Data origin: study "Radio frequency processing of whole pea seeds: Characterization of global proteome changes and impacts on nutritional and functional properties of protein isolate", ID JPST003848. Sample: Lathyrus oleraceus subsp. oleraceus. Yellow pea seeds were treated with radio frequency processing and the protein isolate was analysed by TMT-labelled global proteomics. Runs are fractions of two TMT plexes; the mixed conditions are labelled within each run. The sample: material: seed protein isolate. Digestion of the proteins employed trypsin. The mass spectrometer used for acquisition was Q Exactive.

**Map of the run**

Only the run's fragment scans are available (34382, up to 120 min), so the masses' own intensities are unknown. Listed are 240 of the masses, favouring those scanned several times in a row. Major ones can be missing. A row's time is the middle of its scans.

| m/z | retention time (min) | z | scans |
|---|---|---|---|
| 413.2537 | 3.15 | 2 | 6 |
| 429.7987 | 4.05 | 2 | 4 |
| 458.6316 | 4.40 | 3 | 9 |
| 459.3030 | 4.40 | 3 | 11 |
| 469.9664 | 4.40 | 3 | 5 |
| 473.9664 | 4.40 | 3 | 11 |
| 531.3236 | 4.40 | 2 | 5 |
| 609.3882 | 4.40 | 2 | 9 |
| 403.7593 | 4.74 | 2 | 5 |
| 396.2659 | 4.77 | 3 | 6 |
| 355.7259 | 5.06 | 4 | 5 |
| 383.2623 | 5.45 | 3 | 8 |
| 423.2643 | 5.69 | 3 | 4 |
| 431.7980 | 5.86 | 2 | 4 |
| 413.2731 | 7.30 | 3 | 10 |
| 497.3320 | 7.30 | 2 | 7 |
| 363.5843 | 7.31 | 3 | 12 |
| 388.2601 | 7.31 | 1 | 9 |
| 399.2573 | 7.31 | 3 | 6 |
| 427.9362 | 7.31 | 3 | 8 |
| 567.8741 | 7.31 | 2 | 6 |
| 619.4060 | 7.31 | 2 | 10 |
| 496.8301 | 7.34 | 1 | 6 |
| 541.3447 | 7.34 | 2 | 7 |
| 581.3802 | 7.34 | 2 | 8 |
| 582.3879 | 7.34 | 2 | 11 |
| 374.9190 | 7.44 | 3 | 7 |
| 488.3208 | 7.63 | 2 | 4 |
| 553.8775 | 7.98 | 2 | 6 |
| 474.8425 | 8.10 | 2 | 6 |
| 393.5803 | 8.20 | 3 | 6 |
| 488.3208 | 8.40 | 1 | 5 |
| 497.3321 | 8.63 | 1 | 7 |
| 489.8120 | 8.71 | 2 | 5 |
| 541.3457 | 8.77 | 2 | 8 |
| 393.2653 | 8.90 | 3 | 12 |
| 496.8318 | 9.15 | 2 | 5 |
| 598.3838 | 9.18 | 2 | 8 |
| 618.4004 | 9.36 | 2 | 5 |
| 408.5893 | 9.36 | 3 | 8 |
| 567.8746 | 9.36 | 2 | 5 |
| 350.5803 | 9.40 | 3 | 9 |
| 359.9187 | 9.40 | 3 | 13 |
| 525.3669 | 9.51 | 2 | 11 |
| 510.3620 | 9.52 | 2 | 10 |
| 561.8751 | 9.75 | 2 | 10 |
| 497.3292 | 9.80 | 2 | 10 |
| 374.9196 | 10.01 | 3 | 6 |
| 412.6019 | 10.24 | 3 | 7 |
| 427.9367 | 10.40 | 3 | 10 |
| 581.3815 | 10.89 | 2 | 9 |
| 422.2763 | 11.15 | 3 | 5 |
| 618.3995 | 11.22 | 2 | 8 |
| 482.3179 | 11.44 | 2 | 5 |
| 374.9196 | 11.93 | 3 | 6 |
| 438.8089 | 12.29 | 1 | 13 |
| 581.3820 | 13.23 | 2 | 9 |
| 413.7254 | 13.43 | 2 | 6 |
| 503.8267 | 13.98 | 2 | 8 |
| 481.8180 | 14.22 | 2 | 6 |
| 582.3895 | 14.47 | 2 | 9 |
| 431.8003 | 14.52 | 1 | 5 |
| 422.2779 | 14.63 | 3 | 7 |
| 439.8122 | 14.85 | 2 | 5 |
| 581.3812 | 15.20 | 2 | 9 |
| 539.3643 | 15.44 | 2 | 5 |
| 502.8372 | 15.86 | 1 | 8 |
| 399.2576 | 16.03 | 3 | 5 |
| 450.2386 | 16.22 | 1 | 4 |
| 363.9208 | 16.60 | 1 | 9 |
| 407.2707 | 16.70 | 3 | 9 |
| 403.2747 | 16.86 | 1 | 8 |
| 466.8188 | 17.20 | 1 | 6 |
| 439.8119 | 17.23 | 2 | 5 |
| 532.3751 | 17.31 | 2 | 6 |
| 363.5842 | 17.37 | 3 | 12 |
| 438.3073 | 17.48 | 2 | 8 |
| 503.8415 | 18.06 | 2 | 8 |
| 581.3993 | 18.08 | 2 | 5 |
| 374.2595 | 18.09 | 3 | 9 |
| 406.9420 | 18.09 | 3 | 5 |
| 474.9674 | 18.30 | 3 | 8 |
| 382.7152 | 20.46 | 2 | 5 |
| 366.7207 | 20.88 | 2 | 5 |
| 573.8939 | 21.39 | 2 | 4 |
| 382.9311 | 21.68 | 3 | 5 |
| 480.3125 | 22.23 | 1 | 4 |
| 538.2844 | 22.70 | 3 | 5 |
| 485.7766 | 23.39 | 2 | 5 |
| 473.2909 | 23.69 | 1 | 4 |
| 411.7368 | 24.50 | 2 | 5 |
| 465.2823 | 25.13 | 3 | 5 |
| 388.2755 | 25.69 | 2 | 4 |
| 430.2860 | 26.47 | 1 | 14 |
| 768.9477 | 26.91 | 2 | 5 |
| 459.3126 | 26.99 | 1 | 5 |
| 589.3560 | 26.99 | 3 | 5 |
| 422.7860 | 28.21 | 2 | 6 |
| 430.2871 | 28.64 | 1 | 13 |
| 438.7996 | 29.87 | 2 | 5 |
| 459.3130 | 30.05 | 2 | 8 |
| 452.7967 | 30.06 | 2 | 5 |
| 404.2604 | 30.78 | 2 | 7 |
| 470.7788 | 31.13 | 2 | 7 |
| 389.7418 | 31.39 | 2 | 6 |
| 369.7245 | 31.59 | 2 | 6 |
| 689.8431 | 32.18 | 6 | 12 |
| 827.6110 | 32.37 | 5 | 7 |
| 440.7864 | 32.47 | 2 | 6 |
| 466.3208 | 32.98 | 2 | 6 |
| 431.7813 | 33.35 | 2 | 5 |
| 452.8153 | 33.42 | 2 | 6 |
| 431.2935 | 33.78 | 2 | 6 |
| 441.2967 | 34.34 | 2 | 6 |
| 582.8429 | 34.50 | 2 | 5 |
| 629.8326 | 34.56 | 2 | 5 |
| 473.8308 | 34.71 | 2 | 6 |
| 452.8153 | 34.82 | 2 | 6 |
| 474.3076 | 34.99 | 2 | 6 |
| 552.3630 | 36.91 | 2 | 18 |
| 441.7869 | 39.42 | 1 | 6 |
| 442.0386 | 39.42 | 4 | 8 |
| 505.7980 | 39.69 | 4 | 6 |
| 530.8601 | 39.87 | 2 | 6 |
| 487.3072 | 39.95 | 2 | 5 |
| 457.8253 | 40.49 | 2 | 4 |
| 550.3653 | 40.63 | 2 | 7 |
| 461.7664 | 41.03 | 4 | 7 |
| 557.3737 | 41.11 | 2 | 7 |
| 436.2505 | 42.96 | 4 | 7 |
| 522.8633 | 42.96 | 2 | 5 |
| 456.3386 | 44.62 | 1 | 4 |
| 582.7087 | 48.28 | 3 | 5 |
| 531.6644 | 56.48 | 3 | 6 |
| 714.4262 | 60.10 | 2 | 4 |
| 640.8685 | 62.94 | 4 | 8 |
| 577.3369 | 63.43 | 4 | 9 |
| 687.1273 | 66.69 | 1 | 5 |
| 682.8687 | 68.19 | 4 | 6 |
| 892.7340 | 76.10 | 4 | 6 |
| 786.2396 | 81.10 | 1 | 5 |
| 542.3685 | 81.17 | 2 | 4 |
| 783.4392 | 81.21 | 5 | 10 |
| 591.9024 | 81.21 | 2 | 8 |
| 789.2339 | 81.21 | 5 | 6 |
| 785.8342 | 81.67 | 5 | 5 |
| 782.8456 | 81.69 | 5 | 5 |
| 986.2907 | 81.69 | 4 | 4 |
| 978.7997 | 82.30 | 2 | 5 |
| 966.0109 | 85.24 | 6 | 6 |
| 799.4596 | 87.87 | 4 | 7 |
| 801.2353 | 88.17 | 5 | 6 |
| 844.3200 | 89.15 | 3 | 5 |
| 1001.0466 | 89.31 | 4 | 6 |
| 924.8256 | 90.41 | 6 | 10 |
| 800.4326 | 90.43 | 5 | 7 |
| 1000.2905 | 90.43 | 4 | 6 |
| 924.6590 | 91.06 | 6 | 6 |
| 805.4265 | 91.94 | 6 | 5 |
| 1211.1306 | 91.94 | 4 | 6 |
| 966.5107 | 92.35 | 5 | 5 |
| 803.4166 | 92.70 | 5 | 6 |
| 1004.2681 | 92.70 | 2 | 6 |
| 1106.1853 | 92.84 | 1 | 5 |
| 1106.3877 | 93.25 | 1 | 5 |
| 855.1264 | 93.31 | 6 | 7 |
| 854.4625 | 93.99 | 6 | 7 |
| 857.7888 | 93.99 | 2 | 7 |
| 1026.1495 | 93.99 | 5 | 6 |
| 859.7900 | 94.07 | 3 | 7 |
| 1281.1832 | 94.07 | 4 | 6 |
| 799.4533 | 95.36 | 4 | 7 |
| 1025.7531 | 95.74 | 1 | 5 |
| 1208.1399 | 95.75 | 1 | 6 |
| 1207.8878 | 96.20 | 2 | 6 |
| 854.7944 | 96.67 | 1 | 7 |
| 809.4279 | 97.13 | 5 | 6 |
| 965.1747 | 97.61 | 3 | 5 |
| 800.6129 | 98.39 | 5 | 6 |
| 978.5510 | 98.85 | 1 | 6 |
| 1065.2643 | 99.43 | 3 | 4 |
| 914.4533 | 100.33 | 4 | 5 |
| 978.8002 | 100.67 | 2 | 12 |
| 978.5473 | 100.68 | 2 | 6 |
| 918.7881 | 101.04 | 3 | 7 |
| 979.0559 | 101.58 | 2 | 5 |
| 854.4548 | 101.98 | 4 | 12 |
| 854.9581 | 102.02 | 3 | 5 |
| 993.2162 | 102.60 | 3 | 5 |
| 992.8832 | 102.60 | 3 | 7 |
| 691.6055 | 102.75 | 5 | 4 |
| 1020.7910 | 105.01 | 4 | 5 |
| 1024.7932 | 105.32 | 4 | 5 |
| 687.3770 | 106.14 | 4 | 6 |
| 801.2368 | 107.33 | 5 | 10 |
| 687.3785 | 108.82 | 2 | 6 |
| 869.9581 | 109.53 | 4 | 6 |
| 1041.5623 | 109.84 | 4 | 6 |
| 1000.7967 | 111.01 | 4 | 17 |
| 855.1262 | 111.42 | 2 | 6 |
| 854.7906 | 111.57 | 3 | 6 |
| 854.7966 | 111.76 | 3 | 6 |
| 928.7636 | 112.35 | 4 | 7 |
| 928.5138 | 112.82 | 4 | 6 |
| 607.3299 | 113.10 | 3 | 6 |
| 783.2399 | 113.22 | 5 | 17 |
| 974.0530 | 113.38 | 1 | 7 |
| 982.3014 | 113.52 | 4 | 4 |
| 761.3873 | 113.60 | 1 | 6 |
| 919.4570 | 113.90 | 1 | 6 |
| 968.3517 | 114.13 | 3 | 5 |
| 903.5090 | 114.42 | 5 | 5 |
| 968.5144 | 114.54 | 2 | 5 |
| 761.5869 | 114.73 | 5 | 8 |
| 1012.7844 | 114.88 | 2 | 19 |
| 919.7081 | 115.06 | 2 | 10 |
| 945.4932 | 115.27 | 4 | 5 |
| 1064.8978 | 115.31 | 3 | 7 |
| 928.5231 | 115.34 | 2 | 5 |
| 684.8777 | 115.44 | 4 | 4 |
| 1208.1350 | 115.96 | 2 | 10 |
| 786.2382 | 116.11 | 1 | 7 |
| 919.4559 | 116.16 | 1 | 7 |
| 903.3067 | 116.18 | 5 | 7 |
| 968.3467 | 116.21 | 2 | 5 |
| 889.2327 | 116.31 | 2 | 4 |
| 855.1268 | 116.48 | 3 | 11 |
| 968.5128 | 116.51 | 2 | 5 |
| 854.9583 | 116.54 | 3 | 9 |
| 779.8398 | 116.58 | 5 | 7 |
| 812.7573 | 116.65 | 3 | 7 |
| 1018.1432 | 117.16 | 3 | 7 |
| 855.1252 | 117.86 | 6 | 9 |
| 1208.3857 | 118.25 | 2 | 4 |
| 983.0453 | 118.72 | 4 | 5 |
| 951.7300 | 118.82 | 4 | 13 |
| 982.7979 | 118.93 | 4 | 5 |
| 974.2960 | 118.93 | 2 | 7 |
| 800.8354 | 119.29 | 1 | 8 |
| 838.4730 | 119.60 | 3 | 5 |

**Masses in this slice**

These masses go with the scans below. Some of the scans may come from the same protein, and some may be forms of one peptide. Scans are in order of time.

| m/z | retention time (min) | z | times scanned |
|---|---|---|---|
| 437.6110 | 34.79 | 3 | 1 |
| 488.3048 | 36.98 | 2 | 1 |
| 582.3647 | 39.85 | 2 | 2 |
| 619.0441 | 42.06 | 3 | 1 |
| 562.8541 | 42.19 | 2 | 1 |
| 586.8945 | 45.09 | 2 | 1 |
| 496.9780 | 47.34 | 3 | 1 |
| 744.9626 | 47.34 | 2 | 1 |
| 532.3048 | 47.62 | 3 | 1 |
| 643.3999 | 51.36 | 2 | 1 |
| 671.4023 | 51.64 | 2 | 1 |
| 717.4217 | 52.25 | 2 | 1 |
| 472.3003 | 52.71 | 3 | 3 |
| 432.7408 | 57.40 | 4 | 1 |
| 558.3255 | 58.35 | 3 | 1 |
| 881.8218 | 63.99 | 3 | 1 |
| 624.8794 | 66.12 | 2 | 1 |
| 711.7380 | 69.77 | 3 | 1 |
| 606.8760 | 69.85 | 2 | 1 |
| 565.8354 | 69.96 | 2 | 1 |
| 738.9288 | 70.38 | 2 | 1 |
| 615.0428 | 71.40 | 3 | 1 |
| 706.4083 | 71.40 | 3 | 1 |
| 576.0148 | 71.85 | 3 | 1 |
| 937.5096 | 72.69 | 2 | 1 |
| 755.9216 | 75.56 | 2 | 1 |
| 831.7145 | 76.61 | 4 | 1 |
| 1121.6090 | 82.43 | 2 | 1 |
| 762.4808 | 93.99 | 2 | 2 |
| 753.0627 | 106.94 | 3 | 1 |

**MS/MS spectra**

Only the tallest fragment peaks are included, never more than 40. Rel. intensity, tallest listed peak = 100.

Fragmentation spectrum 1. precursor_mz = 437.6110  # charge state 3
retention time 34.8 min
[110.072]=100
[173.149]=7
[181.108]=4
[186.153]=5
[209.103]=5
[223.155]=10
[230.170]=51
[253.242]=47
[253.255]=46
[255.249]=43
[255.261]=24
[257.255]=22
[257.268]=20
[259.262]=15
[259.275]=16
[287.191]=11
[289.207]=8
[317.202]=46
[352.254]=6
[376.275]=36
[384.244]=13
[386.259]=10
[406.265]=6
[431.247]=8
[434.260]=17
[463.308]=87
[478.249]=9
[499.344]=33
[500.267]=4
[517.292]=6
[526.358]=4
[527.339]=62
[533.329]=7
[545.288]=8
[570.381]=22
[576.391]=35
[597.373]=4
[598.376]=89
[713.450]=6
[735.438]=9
Explained peaks: 376.275 (y1) | 463.308 (y2) | 576.391 (y3) | 713.450 (y4) | 317.202 (b1) | 527.339 (b3) | 598.376 (b4) | 735.438 (b5) | 223.155 (y2-H2O++) | 289.207 (a1) | 386.259 (a2) | 499.344 (a3) | 570.381 (a4) | 181.108 (int AH-CO) | 209.103 (int AH) | 110.072 (imm(H)) | 230.170 (cleaved tag)
Call: [TMT6plex]-SPIAHISK[TMT6plex]
Est. probability: 0.99
Lower-ranked matches: none in contention

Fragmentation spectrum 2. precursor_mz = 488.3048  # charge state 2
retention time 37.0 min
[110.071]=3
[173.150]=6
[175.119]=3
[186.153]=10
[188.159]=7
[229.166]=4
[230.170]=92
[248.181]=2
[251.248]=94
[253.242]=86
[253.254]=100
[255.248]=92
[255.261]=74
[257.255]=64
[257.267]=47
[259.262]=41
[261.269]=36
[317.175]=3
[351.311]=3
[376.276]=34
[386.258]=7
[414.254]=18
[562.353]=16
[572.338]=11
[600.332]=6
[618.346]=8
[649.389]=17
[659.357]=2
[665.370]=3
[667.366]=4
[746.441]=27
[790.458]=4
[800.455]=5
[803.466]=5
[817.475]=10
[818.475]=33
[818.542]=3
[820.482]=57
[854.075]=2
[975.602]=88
Explained peaks: no ion series assigned
Call: unassigned

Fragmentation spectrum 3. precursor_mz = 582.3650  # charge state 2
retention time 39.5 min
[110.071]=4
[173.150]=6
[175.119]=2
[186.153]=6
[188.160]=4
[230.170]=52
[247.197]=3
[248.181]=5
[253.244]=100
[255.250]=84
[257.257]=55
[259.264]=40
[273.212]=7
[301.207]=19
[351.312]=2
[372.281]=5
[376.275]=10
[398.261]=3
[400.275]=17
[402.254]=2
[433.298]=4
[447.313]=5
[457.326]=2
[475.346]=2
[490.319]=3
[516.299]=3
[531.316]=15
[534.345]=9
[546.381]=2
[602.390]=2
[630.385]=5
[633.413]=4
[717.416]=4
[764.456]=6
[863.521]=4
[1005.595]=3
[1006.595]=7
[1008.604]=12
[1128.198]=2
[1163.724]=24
Explained peaks: 376.275 (y1) | 447.313 (y2) | 534.345 (y3) | 633.413 (y4) | 764.456 (y5) | 863.521 (y6) | 301.207 (b1) | 400.275 (b2) | 531.316 (b3) | 630.385 (b4) | 717.416 (b5) | 273.212 (a1) | 372.281 (a2) | 602.390 (a4) | 1163.724 (prec) | 230.170 (cleaved tag)
Call: [TMT6plex]-AVMVSAK[TMT6plex]
Est. probability: 0.99
Lower-ranked matches: none in contention

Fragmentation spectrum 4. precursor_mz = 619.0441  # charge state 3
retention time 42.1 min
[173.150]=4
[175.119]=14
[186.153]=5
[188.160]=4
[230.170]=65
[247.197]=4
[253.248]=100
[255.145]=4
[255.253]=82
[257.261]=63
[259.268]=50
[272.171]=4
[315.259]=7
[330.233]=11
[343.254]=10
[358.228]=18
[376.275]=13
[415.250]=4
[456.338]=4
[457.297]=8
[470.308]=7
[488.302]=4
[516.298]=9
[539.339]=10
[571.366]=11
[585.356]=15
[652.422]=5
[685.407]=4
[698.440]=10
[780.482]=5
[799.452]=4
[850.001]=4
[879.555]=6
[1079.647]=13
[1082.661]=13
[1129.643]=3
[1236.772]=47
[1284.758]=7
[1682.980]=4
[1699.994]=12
Explained peaks: 175.119 (y1) | 470.308 (y4) | 1284.758 (y9) | 343.254 (b1) | 456.338 (b2) | 571.366 (b3) | 685.407 (b4) | 799.452 (b5) | 315.259 (a1) | 230.170 (cleaved tag)
Call: [TMT6plex]-ILDNNTQK[TMT6plex]PVVR
Est. probability: 0.90
Lower-ranked matches: none in contention

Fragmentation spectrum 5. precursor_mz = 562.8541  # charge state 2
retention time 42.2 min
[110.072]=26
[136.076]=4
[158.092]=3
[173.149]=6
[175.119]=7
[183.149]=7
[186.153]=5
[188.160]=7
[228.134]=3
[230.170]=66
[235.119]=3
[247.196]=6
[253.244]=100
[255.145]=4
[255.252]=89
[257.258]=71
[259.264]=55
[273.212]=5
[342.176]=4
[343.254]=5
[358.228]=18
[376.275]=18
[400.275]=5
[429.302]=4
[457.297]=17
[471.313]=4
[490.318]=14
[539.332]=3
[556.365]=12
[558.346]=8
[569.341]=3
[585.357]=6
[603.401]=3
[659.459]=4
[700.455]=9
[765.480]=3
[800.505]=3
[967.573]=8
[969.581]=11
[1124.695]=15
Explained peaks: 175.119 (y1) | 569.341 (y5) | 358.228 (b2) | 457.297 (b3) | 556.365 (b4) | 158.092 (y1-NH3) | 255.145 (y2-NH3) | 342.176 (y3-NH3) | 228.134 (y4-NH3++) | 273.212 (a1) | 429.302 (a3) | 1124.695 (prec) | 230.170 (cleaved tag)
Call: [TMT6plex]-AGVVPISPR
Est. probability: 0.90
Lower-ranked matches: none in contention

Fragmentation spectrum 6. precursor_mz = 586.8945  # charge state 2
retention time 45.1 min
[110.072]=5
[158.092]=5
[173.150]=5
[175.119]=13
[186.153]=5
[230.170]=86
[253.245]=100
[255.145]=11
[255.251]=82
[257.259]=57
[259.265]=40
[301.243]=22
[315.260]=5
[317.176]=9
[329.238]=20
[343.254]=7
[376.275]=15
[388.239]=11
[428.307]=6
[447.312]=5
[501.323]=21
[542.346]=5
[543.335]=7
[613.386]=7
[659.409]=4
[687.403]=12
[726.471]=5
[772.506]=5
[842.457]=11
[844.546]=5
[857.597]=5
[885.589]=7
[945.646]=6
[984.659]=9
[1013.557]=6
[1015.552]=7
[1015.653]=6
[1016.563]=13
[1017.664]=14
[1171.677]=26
Explained peaks: 376.275 (y1) | 447.312 (y2) | 844.546 (y6) | 329.238 (b1) | 428.307 (b2) | 542.346 (b3) | 613.386 (b4) | 726.471 (b5) | 301.243 (a1) | 230.170 (cleaved tag)
Call: [TMT6plex]-VVNALAK[TMT6plex]
Est. probability: 0.90
Lower-ranked matches: none in contention

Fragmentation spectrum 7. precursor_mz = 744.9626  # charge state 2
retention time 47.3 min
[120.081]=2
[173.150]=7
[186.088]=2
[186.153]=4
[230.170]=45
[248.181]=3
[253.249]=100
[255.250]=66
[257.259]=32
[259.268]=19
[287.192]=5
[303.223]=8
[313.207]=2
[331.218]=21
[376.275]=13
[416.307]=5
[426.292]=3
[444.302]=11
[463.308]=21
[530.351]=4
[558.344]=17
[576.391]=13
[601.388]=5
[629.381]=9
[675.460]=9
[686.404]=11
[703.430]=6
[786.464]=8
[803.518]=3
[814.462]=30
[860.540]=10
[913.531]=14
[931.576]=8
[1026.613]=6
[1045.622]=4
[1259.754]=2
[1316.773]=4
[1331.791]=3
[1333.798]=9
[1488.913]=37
Explained peaks: 376.275 (y1) | 463.308 (y2) | 576.391 (y3) | 675.460 (y4) | 803.518 (y5) | 860.540 (y6) | 931.576 (y7) | 1045.622 (y8) | 331.218 (b1) | 444.302 (b2) | 558.344 (b3) | 629.381 (b4) | 686.404 (b5) | 814.462 (b6) | 913.531 (b7) | 1026.613 (b8) | 426.292 (b2-H2O) | 303.223 (a1) | 416.307 (a2) | 530.351 (a3) | 601.388 (a4) | 786.464 (a6) | 1488.913 (prec) | 230.170 (cleaved tag)
Call: [TMT6plex]-TLNAGQVISK[TMT6plex]
Est. probability: 0.99
Lower-ranked matches: none in contention

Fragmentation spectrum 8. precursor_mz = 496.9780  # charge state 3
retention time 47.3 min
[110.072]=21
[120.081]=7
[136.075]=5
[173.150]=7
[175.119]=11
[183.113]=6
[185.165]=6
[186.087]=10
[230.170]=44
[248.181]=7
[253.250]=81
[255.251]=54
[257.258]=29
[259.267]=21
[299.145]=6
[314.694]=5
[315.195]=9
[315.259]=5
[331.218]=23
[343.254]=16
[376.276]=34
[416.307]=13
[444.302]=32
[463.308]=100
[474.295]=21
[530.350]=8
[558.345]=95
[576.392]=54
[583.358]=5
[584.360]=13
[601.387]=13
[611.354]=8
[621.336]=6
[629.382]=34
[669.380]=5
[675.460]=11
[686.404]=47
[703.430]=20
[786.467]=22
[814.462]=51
The same neutral mass as scan 7, at another charge and at about the same time. Shared peaks include that scan's b3, b4, b5, b6, y1, y2, y3 and y4.
Explained peaks: 376.276 (y1) | 463.308 (y2) | 576.392 (y3) | 675.460 (y4) | 331.218 (b1) | 444.302 (b2) | 558.345 (b3) | 629.382 (b4) | 686.404 (b5) | 814.462 (b6) | 669.380 (b5-NH3) | 416.307 (a2) | 530.350 (a3) | 601.387 (a4) | 786.467 (a6) | 186.087 (int NA) | 230.170 (cleaved tag)
Call: [TMT6plex]-TLNAGQVISK[TMT6plex]
Est. probability: 0.99
Lower-ranked matches: none in contention

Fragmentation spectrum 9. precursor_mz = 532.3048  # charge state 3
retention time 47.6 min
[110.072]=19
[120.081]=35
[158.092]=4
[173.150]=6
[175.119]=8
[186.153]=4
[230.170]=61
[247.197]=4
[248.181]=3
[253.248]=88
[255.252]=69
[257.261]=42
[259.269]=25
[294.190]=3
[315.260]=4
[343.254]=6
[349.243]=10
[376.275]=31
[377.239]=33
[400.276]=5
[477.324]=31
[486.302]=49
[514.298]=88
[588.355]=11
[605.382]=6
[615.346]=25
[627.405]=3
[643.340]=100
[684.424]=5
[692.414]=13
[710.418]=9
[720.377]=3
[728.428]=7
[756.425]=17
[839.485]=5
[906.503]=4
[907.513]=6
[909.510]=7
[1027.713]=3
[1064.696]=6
Explained peaks: 376.275 (y1) | 477.324 (y2) | 605.382 (y3) | 692.414 (y4) | 839.485 (y5) | 377.239 (b1) | 514.298 (b2) | 643.340 (b3) | 756.425 (b4) | 588.355 (y3-NH3) | 294.190 (y3-H2O++) | 349.243 (a1) | 486.302 (a2) | 615.346 (a3) | 728.428 (a4) | 110.072 (imm(H)) | 120.081 (imm(F)) | 230.170 (cleaved tag)
Call: [TMT6plex]-FHELFSQTK[TMT6plex]
Est. probability: 0.99
Lower-ranked matches: none in contention

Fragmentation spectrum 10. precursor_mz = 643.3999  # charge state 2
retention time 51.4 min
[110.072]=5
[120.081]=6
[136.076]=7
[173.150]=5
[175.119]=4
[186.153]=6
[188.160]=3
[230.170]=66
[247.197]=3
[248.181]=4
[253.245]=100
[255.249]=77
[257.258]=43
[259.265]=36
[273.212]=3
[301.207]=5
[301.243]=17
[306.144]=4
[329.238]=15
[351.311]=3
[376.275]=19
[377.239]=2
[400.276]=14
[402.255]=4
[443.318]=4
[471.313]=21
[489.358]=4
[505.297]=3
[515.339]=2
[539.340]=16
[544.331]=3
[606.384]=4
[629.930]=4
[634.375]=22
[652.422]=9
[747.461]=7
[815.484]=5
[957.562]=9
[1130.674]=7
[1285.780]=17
Explained peaks: 376.275 (y1) | 539.340 (y2) | 652.422 (y3) | 815.484 (y4) | 957.562 (y6) | 329.238 (b1) | 400.276 (b2) | 471.313 (b3) | 634.375 (b4) | 747.461 (b5) | 301.243 (a1) | 443.318 (a3) | 606.384 (a4) | 306.144 (int AAY) | 136.076 (imm(Y)) | 230.170 (cleaved tag)
Call: [TMT6plex]-VAAYIYK[TMT6plex]
Est. probability: 0.99
Lower-ranked matches: none in contention

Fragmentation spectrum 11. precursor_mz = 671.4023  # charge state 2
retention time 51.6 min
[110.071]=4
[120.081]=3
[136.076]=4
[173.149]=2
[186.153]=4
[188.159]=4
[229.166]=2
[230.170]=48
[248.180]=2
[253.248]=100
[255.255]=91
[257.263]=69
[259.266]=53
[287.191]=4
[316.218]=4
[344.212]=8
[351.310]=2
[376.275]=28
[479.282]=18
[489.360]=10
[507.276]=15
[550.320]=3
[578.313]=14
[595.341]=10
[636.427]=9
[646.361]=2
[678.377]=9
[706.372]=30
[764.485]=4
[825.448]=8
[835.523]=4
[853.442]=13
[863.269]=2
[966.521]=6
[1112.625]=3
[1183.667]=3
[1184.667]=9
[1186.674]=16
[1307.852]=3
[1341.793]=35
Explained peaks: 376.275 (y1) | 489.360 (y2) | 636.427 (y3) | 764.485 (y4) | 835.523 (y5) | 287.191 (b1) | 344.212 (b2) | 507.276 (b3) | 578.313 (b4) | 706.372 (b5) | 853.442 (b6) | 966.521 (b7) | 316.218 (a2) | 479.282 (a3) | 550.320 (a4) | 678.377 (a5) | 825.448 (a6) | 1341.793 (prec) | 120.081 (imm(F)) | 136.076 (imm(Y)) | 230.170 (cleaved tag)
Call: [TMT6plex]-GGYAQFLK[TMT6plex]
Est. probability: 0.99
Lower-ranked matches: none in contention

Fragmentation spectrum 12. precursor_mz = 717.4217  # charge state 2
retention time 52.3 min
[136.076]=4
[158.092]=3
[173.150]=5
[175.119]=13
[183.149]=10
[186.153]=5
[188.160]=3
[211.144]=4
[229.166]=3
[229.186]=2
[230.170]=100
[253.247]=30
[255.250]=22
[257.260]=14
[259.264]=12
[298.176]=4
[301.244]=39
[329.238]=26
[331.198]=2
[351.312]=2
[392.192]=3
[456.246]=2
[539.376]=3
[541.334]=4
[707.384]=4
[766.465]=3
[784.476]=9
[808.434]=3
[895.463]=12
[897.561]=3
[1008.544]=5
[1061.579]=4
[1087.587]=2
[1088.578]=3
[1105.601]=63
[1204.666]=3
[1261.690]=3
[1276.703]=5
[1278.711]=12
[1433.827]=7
Explained peaks: 175.119 (y1) | 707.384 (y6) | 808.434 (y7) | 895.463 (y8) | 1008.544 (y9) | 1105.601 (y10) | 329.238 (b1) | 539.376 (b3) | 784.476 (b6) | 897.561 (b7) | 158.092 (y1-NH3) | 392.192 (y3-NH3) | 1087.587 (y10-H2O) | 1088.578 (y10-NH3) | 766.465 (b6-H2O) | 301.244 (a1) | 1433.827 (prec) | 183.149 (int PI-CO) | 211.144 (int PI) | 298.176 (int PIS) | 456.246 (int PISTG) | 136.076 (imm(Y)) | 230.170 (cleaved tag)
Call: [TMT6plex]-VPISTGLQYAR
Est. probability: 0.99
Lower-ranked matches: none in contention

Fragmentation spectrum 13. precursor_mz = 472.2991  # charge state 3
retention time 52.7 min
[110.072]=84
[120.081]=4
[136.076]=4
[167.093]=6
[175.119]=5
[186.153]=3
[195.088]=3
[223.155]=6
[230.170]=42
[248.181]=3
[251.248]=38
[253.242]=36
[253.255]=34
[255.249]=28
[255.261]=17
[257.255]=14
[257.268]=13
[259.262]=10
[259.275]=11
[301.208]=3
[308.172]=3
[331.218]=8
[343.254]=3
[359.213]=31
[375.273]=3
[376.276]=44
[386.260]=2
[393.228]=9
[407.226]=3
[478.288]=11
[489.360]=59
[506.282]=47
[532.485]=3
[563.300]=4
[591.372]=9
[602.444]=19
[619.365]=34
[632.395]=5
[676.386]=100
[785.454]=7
Explained peaks: 376.276 (y1) | 489.360 (y2) | 602.444 (y3) | 359.213 (b1) | 506.282 (b2) | 619.365 (b3) | 676.386 (b4) | 407.226 (b5++) | 331.218 (a1) | 478.288 (a2) | 591.372 (a3) | 167.093 (int GH-CO) | 195.088 (int GH) | 308.172 (int LGH) | 110.072 (imm(H)) | 120.081 (imm(F)) | 230.170 (cleaved tag)
Call: [TMT6plex]-EFLGHIIK[TMT6plex]
Est. probability: 0.98
Lower-ranked matches: none in contention

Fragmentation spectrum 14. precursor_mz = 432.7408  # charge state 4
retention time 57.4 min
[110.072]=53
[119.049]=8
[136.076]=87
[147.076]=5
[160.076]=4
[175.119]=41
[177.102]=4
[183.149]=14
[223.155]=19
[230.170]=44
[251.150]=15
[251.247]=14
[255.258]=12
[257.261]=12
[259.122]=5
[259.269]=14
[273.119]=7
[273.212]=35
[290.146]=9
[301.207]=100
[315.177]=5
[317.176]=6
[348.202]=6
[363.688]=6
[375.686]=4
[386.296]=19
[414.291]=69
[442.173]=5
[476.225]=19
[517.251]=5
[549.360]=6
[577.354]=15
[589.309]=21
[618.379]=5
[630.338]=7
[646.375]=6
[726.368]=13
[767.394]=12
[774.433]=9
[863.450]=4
Explained peaks: 175.119 (y1) | 301.207 (b1) | 414.291 (b2) | 577.354 (b3) | 646.375 (b4-H2O) | 774.433 (b6-H2O) | 273.212 (a1) | 386.296 (a2) | 549.360 (a3) | 273.119 (int SAGG) | 136.076 (imm(Y)) | 230.170 (cleaved tag)
Call: [TMT6plex]-AIYSAGGSEMK[TMT6plex]R
Est. probability: 0.90
Lower-ranked matches: none in contention

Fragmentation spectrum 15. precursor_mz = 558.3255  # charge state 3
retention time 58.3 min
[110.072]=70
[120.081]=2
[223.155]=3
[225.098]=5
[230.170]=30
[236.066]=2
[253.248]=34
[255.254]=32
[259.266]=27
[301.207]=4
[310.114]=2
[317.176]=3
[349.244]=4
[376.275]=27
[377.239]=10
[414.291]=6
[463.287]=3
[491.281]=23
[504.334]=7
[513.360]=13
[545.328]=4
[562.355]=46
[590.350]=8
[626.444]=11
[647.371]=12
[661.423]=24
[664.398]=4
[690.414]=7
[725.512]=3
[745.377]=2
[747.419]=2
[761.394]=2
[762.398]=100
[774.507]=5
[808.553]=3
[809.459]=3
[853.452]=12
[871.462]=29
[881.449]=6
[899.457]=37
Explained peaks: 376.275 (y1) | 562.355 (y2) | 661.423 (y3) | 774.507 (y4) | 377.239 (b1) | 491.281 (b2) | 590.350 (b3) | 647.371 (b4) | 762.398 (b5) | 899.457 (b6) | 545.328 (y2-NH3) | 745.377 (b5-NH3) | 881.449 (b6-H2O) | 349.244 (a1) | 463.287 (a2) | 871.462 (a6) | 310.114 (int GDH) | 110.072 (imm(H)) | 120.081 (imm(F)) | 230.170 (cleaved tag)
Call: [TMT6plex]-FNVGDHLVWK[TMT6plex]
Est. probability: 0.99
Lower-ranked matches: none in contention

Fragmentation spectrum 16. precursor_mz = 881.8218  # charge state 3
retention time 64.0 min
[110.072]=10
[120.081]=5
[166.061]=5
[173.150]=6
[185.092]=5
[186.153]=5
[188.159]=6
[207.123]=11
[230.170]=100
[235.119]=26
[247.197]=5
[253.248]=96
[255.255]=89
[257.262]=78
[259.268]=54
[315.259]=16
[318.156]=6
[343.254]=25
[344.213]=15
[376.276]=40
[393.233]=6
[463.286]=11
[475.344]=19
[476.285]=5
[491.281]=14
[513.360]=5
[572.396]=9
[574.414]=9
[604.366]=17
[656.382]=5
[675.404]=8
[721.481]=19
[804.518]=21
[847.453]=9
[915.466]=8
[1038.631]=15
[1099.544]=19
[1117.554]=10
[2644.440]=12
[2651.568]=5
Explained peaks: 376.276 (y1) | 475.344 (y2) | 574.414 (y3) | 721.481 (y4) | 343.254 (b1) | 656.382 (b4) | 915.466 (b7) | 1117.554 (b9) | 804.518 (y5-CH4SO) | 1038.631 (y7-CH4SO) | 1099.544 (b9-H2O) | 315.259 (a1) | 110.072 (imm(H)) | 120.081 (imm(F)) | 230.170 (cleaved tag)
Call: [TMT6plex]-IPSEGSDTTITPLPHM[Oxidation]FVVK[TMT6plex]
Est. probability: 0.90
Lower-ranked matches: none in contention

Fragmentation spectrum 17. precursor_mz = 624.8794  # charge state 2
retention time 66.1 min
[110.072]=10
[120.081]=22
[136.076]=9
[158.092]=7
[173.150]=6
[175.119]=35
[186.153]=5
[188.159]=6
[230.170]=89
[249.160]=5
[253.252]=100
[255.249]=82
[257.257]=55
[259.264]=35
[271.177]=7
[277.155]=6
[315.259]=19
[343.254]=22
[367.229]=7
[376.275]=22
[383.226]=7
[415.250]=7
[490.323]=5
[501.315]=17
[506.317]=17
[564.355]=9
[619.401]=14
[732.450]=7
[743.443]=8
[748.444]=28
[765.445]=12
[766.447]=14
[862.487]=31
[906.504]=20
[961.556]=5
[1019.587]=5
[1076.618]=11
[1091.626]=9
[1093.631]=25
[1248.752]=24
Explained peaks: 175.119 (y1) | 743.443 (y6) | 906.504 (y7) | 343.254 (b1) | 506.317 (b2) | 619.401 (b3) | 961.556 (b6) | 158.092 (y1-NH3) | 271.177 (y2-NH3) | 315.259 (a1) | 1248.752 (prec) | 136.076 (imm(Y)) | 230.170 (cleaved tag)
Call: [TMT6plex]-IYLDNLIR
Est. probability: 0.98
Lower-ranked matches: none in contention

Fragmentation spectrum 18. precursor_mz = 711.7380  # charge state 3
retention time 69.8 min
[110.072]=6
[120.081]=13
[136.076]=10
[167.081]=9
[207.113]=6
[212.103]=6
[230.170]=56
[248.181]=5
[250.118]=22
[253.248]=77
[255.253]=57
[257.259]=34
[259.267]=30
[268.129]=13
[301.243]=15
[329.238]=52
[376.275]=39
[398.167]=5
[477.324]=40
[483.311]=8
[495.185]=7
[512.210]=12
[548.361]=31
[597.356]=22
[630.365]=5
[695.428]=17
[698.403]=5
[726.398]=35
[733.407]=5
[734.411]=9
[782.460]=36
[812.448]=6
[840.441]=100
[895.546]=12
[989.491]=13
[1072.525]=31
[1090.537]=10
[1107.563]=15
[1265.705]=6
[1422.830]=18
Explained peaks: 376.275 (y1) | 477.324 (y2) | 548.361 (y3) | 695.428 (y4) | 782.460 (y5) | 895.546 (y6) | 329.238 (b1) | 483.311 (b3) | 597.356 (b4) | 726.398 (b5) | 840.441 (b6) | 1107.563 (b9-H2O) | 301.243 (a1) | 698.403 (a5) | 812.448 (a6) | 212.103 (int NP) | 398.167 (int PGNE) | 512.210 (int PGNEN) | 120.081 (imm(F)) | 230.170 (cleaved tag)
Call: [TMT6plex]-VPGNENPSTLISFATK[TMT6plex]
Est. probability: 0.99
Lower-ranked matches: none in contention

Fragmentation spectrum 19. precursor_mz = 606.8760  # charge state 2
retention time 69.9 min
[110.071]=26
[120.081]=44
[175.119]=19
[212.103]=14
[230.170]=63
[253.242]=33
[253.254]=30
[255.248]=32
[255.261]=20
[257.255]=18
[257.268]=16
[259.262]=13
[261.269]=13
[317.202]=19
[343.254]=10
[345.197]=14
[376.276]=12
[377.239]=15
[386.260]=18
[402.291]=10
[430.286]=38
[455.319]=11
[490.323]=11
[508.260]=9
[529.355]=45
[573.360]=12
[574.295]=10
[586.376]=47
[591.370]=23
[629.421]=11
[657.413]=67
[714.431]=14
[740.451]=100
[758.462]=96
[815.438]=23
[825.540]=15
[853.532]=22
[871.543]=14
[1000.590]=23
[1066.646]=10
Explained peaks: no ion series assigned
Call: none found

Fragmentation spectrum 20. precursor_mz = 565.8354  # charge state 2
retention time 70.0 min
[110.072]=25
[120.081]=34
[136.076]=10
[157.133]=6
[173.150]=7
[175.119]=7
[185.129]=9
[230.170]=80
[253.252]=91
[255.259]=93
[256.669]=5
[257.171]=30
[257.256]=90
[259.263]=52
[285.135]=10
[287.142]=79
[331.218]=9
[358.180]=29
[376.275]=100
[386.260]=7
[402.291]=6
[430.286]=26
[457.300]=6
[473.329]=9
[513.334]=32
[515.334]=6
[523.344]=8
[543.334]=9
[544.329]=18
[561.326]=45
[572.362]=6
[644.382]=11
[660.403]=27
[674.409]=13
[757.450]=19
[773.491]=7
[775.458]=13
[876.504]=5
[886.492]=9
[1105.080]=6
Explained peaks: 376.275 (y1) | 513.334 (y2) | 660.403 (y3) | 773.491 (y4) | 287.142 (b2) | 358.180 (b3) | 110.072 (imm(H)) | 120.081 (imm(F)) | 230.170 (cleaved tag)
Call: [Acetyl]-MLAIFHK[TMT6plex]
Est. probability: 0.99
Lower-ranked matches: none in contention

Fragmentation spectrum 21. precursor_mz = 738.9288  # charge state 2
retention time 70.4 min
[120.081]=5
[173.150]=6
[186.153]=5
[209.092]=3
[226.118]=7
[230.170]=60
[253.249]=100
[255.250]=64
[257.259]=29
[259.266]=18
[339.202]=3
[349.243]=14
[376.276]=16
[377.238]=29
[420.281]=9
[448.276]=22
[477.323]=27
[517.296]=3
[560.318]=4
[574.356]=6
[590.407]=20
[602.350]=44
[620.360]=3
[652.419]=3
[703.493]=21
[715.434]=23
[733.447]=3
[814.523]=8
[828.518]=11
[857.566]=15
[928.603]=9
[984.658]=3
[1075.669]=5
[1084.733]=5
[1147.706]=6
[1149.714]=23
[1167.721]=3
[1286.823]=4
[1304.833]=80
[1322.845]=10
Explained peaks: no ion series assigned
Call: not identified

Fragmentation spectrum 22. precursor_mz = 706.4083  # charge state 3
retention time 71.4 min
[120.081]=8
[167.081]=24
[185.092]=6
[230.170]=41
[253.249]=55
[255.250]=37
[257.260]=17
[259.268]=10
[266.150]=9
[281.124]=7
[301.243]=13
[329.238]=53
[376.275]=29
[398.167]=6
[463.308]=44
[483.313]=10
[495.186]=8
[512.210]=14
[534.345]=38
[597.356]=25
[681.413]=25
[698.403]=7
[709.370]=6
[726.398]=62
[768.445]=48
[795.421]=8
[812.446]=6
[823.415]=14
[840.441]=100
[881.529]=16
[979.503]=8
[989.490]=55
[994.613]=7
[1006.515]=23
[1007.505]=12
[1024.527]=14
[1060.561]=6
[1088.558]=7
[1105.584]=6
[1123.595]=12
Explained peaks: 376.275 (y1) | 463.308 (y2) | 534.345 (y3) | 681.413 (y4) | 768.445 (y5) | 881.529 (y6) | 994.613 (y7) | 329.238 (b1) | 483.313 (b3) | 597.356 (b4) | 726.398 (b5) | 840.441 (b6) | 1024.527 (b8) | 1123.595 (b9) | 709.370 (b5-NH3) | 823.415 (b6-NH3) | 1006.515 (b8-H2O) | 1007.505 (b8-NH3) | 1105.584 (b9-H2O) | 301.243 (a1) | 698.403 (a5) | 812.446 (a6) | 167.081 (int PS-H2O) | 185.092 (int PS) | 398.167 (int PGNE) | 512.210 (int PGNEN) | 120.081 (imm(F)) | 230.170 (cleaved tag)
Call: [TMT6plex]-VPGNENPSVLISFASK[TMT6plex]
Est. probability: 0.99
Lower-ranked matches: none in contention

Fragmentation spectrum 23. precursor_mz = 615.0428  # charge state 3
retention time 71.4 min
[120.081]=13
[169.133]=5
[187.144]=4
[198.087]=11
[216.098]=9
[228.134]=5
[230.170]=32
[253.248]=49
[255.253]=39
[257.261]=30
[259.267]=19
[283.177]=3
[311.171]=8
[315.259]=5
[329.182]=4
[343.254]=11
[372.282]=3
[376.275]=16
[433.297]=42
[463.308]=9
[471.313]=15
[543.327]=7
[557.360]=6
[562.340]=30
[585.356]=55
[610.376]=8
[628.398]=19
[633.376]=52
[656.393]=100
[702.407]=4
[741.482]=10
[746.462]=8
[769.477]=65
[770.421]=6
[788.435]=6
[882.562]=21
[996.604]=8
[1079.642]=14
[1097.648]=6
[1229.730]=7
Explained peaks: 376.275 (y1) | 433.297 (y2) | 562.340 (y3) | 633.376 (y4) | 746.462 (y5) | 343.254 (b1) | 471.313 (b2) | 585.356 (b3) | 656.393 (b4) | 769.477 (b5) | 882.562 (b6) | 996.604 (b7) | 1097.648 (b8) | 1079.642 (b8-H2O) | 315.259 (a1) | 557.360 (a3) | 628.398 (a4) | 741.482 (a5) | 198.087 (int NT-H2O) | 216.098 (int NT) | 228.134 (int LN) | 311.171 (int LNT-H2O) | 329.182 (int LNT) | 230.170 (cleaved tag)
Call: [TMT6plex]-IQNAILNTIAEGK[TMT6plex]
Est. probability: 0.99
Lower-ranked matches: none in contention

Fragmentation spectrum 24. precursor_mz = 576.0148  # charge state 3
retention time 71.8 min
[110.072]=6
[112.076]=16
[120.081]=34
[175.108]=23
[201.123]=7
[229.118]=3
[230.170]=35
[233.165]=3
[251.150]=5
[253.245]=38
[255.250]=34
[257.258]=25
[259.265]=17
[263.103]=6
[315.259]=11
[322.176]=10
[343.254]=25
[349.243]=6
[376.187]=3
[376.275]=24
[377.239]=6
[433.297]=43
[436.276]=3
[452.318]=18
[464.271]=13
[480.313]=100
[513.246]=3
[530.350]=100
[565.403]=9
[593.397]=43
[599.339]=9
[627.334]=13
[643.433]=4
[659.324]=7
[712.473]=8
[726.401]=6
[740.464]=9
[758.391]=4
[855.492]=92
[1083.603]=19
Explained peaks: 376.275 (y1) | 433.297 (y2) | 530.350 (y3) | 643.433 (y4) | 436.276 (y6++) | 343.254 (b1) | 480.313 (b2) | 593.397 (b3) | 740.464 (b4) | 855.492 (b5) | 1083.603 (b7) | 315.259 (a1) | 452.318 (a2) | 565.403 (a3) | 712.473 (a4) | 201.123 (int DI-CO) | 229.118 (int DI) | 251.150 (int HL) | 263.103 (int FD) | 376.187 (int LFD) | 513.246 (int HLFD) | 110.072 (imm(H)) | 120.081 (imm(F)) | 230.170 (cleaved tag)
Call: [TMT6plex]-IHLFDIDIPGK[TMT6plex]
Est. probability: 0.99
Lower-ranked matches: none in contention

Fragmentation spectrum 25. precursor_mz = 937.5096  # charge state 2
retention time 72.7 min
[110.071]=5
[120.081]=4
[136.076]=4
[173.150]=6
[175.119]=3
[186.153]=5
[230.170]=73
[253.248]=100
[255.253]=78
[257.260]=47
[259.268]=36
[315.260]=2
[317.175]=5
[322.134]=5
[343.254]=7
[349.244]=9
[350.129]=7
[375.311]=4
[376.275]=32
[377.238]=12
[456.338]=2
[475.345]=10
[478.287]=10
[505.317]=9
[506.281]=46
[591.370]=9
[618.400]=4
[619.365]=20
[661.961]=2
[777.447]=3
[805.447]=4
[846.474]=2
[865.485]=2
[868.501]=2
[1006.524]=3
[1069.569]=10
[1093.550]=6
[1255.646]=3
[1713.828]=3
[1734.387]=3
Explained peaks: 376.275 (y1) | 505.317 (y2) | 618.400 (y3) | 868.501 (y5) | 1069.569 (y7) | 1255.646 (y8) | 377.238 (b1) | 506.281 (b2) | 619.365 (b3) | 805.447 (b4) | 1006.524 (b6) | 1093.550 (b7) | 349.244 (a1) | 478.287 (a2) | 591.370 (a3) | 777.447 (a4) | 120.081 (imm(F)) | 136.076 (imm(Y)) | 230.170 (cleaved tag)
Call: [TMT6plex]-FEIWSNSYLEK[TMT6plex]
Est. probability: 0.99
Lower-ranked matches: none in contention

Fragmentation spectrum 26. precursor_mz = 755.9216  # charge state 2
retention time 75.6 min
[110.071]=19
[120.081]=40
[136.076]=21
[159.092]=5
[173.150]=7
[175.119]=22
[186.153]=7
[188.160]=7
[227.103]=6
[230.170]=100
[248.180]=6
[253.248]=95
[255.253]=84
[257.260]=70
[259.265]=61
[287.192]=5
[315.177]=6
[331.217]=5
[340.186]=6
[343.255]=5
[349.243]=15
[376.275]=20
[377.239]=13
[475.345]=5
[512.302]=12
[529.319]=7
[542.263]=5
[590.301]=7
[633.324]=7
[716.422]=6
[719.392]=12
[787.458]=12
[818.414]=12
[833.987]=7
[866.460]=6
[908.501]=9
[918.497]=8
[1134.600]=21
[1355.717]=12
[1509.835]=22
Explained peaks: 175.119 (y1) | 908.501 (y8) | 1134.600 (y10) | 377.239 (b1) | 716.422 (b4) | 787.458 (b5) | 918.497 (b6) | 349.243 (a1) | 340.186 (int PEL) | 542.263 (int PELAM) | 120.081 (imm(F)) | 136.076 (imm(Y)) | 230.170 (cleaved tag)
Call: [TMT6plex]-FPELAMIYAAR
Est. probability: 0.99
Lower-ranked matches: none in contention

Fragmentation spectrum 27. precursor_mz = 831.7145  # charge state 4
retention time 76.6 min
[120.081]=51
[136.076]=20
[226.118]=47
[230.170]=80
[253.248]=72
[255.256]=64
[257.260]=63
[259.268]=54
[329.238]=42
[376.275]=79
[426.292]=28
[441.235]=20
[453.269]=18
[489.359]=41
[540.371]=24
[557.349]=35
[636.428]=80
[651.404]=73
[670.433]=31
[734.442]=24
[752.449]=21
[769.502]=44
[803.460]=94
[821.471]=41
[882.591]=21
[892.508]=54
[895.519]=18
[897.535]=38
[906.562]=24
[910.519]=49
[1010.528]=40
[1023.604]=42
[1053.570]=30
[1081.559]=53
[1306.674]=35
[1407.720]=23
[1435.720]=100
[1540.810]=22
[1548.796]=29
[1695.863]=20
Explained peaks: 376.275 (y1) | 489.359 (y2) | 636.428 (y3) | 906.562 (y6) | 329.238 (b1) | 426.292 (b2) | 651.404 (b4) | 752.449 (b5) | 910.519 (b7) | 1023.604 (b8) | 734.442 (b5-H2O) | 821.471 (b6-H2O) | 892.508 (b7-H2O) | 120.081 (imm(F)) | 230.170 (cleaved tag)
Call: [TMT6plex]-VPPQTSAIITNDGVGINPQQSAGNVFLK[TMT6plex]
Est. probability: 0.90
Lower-ranked matches: none in contention

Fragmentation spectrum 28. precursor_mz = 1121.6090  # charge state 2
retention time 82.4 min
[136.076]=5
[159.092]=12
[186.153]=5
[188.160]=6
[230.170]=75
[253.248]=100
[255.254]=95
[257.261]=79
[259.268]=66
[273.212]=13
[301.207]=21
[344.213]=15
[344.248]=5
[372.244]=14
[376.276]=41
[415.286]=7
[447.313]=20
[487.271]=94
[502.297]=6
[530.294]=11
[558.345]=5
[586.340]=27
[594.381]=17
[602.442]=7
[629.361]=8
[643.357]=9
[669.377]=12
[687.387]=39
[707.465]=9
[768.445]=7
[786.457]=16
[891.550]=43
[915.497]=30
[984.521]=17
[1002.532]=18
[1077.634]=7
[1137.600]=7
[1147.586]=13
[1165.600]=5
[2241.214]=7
Explained peaks: 376.276 (y1) | 447.313 (y2) | 594.381 (y3) | 707.465 (y4) | 891.550 (y6) | 1077.634 (y7) | 301.207 (b1) | 372.244 (b2) | 487.271 (b3) | 586.340 (b4) | 687.387 (b5) | 786.457 (b6) | 915.497 (b7) | 1002.532 (b8) | 1165.600 (b9) | 669.377 (b5-H2O) | 768.445 (b6-H2O) | 984.521 (b8-H2O) | 1147.586 (b9-H2O) | 273.212 (a1) | 344.248 (a2) | 558.345 (a4) | 1137.600 (a9) | 136.076 (imm(Y)) | 159.092 (imm(W)) | 230.170 (cleaved tag)
Call: [TMT6plex]-AADVTVESYWPSLFAK[TMT6plex]
Est. probability: 0.99
Lower-ranked matches: none in contention

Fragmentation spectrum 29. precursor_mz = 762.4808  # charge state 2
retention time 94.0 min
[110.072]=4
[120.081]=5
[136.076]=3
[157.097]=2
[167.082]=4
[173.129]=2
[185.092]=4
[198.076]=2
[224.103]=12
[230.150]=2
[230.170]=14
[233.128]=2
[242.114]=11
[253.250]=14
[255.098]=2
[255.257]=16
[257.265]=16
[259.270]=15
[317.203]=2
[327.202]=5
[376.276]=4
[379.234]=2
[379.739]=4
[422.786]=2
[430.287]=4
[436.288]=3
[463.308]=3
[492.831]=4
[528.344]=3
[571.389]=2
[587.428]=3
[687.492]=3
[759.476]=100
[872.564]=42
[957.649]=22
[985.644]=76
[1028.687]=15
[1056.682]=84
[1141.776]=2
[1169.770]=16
Explained peaks: no ion series assigned
Call: unassigned

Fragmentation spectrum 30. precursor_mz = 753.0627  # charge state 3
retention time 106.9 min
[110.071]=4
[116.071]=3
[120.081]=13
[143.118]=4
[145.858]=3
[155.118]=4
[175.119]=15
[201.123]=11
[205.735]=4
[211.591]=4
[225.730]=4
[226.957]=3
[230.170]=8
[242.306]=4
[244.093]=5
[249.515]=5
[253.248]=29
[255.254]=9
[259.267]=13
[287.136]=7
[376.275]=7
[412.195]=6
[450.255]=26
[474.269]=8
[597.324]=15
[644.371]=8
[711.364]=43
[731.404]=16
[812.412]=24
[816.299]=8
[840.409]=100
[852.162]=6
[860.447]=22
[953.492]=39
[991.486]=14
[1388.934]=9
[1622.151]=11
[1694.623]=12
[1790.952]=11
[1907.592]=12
Explained peaks: 175.119 (y1) | 474.269 (y4) | 644.371 (y6) | 731.404 (y7) | 860.447 (y8) | 991.486 (y9) | 450.255 (b2) | 597.324 (b3) | 711.364 (b4) | 840.409 (b5) | 953.492 (b6) | 287.136 (y2-NH3) | 812.412 (a5) | 201.123 (int IS) | 244.093 (int NE) | 120.081 (imm(F)) | 230.170 (cleaved tag)
Call: [TMT6plex]-GYFNELISLMESGLGLER
Est. probability: 0.99
Lower-ranked matches: none in contention

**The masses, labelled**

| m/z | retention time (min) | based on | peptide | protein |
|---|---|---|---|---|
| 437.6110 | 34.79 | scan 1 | [TMT6plex]-SPIAHISK[TMT6plex] | acylaminoacyl-peptidase (A0A9D5A9E3) |
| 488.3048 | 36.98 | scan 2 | no label | - |
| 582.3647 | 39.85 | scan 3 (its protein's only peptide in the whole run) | [TMT6plex]-AVMVSAK[TMT6plex] | K Homology domain-containing protein (A0A9D4W5D4) (rests on one peptide) |
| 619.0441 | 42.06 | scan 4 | [TMT6plex]-ILDNNTQK[TMT6plex]PVVR | Alpha-1,4 glucan phosphorylase (A0A9D4WW19) |
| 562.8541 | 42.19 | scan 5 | [TMT6plex]-AGVVPISPR | Amidase domain-containing protein (A0A9D4VKD1) |
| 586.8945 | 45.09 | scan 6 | [TMT6plex]-VVNALAK[TMT6plex] | atpA |
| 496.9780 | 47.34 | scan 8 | [TMT6plex]-TLNAGQVISK[TMT6plex] | Clathrin heavy chain (A0A9D4Y8V1) |
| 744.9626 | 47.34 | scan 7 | [TMT6plex]-TLNAGQVISK[TMT6plex] | Clathrin heavy chain (A0A9D4Y8V1) |
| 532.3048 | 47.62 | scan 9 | [TMT6plex]-FHELFSQTK[TMT6plex] | Clathrin heavy chain (A0A9D4Y8V1) |
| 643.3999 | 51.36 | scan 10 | [TMT6plex]-VAAYIYK[TMT6plex] | Clathrin heavy chain (A0A9D4Y8V1) |
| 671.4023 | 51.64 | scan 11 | [TMT6plex]-GGYAQFLK[TMT6plex] | Amidase domain-containing protein (A0A9D4VKD1) |
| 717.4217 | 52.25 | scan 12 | [TMT6plex]-VPISTGLQYAR | acylaminoacyl-peptidase (A0A9D5A9E3) |
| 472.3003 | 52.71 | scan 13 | [TMT6plex]-EFLGHIIK[TMT6plex] | Coatomer subunit beta (A0A9D4VXQ5) |
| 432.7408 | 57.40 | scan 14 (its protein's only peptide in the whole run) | [TMT6plex]-AIYSAGGSEMK[TMT6plex]R | Mediator of RNA polymerase II transcription subunit 13 (A0A9D5AG19) (rests on one peptide) |
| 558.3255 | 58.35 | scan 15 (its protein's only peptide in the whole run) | [TMT6plex]-FNVGDHLVWK[TMT6plex] | Phytocyanin domain-containing protein (A0A9D4WNC8) (rests on one peptide) |
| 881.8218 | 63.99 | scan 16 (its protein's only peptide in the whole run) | [TMT6plex]-IPSEGSDTTITPLPHM[Oxidation]FVVK[TMT6plex] | Succinate dehydrogenase [ubiquinone] iron-sulfur subunit, mitochondrial (A0A9D4Y0G3) (rests on one peptide) |
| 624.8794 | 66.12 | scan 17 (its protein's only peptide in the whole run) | [TMT6plex]-IYLDNLIR | Glucan endo-1,3-beta-glucosidase (Q03467) (rests on one peptide) |
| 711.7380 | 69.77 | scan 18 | [TMT6plex]-VPGNENPSTLISFATK[TMT6plex] | a variant or close relative of Clathrin heavy chain (A0A9D4Y8V1) |
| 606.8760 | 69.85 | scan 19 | no label | - |
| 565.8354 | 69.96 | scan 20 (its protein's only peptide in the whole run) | [Acetyl]-MLAIFHK[TMT6plex] | DUF3700 domain-containing protein (A0A9D4X0M3) (rests on one peptide) |
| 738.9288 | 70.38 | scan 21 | no label | - |
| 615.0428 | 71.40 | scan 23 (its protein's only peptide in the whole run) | [TMT6plex]-IQNAILNTIAEGK[TMT6plex] | Isocitrate dehydrogenase [NAD] catalytic subunit 5 (A0A9D4WP94) (rests on one peptide) |
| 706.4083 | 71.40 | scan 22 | [TMT6plex]-VPGNENPSVLISFASK[TMT6plex] | Clathrin heavy chain (A0A9D4Y8V1) |
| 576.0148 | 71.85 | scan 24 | [TMT6plex]-IHLFDIDIPGK[TMT6plex] | Omega-amidase (A0A9D5ADB7) |
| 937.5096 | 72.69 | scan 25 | [TMT6plex]-FEIWSNSYLEK[TMT6plex] | acylaminoacyl-peptidase (A0A9D5A9E3) |
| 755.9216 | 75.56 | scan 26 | [TMT6plex]-FPELAMIYAAR | Omega-amidase (A0A9D5ADB7) |
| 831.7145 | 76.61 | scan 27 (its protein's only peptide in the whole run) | [TMT6plex]-VPPQTSAIITNDGVGINPQQSAGNVFLK[TMT6plex] | Ubiquitin-fold modifier 1 (A0A9D4YAE4) (rests on one peptide) |
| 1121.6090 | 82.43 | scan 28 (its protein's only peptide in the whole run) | [TMT6plex]-AADVTVESYWPSLFAK[TMT6plex] | 60S acidic ribosomal protein P1 (A0A9D5AEN7) (rests on one peptide) |
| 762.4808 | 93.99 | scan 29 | no label | - |
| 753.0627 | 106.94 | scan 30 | [TMT6plex]-GYFNELISLMESGLGLER | Clathrin heavy chain (A0A9D4Y8V1) |

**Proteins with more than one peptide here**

- Scans 1, 12 and 25: 3 peptides of acylaminoacyl-peptidase (KIW84_063256, A0A9D5A9E3). These scans cover residues 179-189, 746-753 and 769-779 of its 822 residues.
- Scans 5 and 11: 2 peptides of Amidase domain-containing protein (KIW84_071938, A0A9D4VKD1). These scans cover residues 246-254 and 295-302 of its 538 residues.
- Scans 7, 8, 9, 10, 18, 22 and 30: 6 peptides of Clathrin heavy chain (KIW84_021066, A0A9D4Y8V1) or of its close relatives.
- Scans 24 and 26: 2 peptides of Omega-amidase (KIW84_051227, A0A9D5ADB7). These scans cover residues 191-201 and 236-246 of its 358 residues.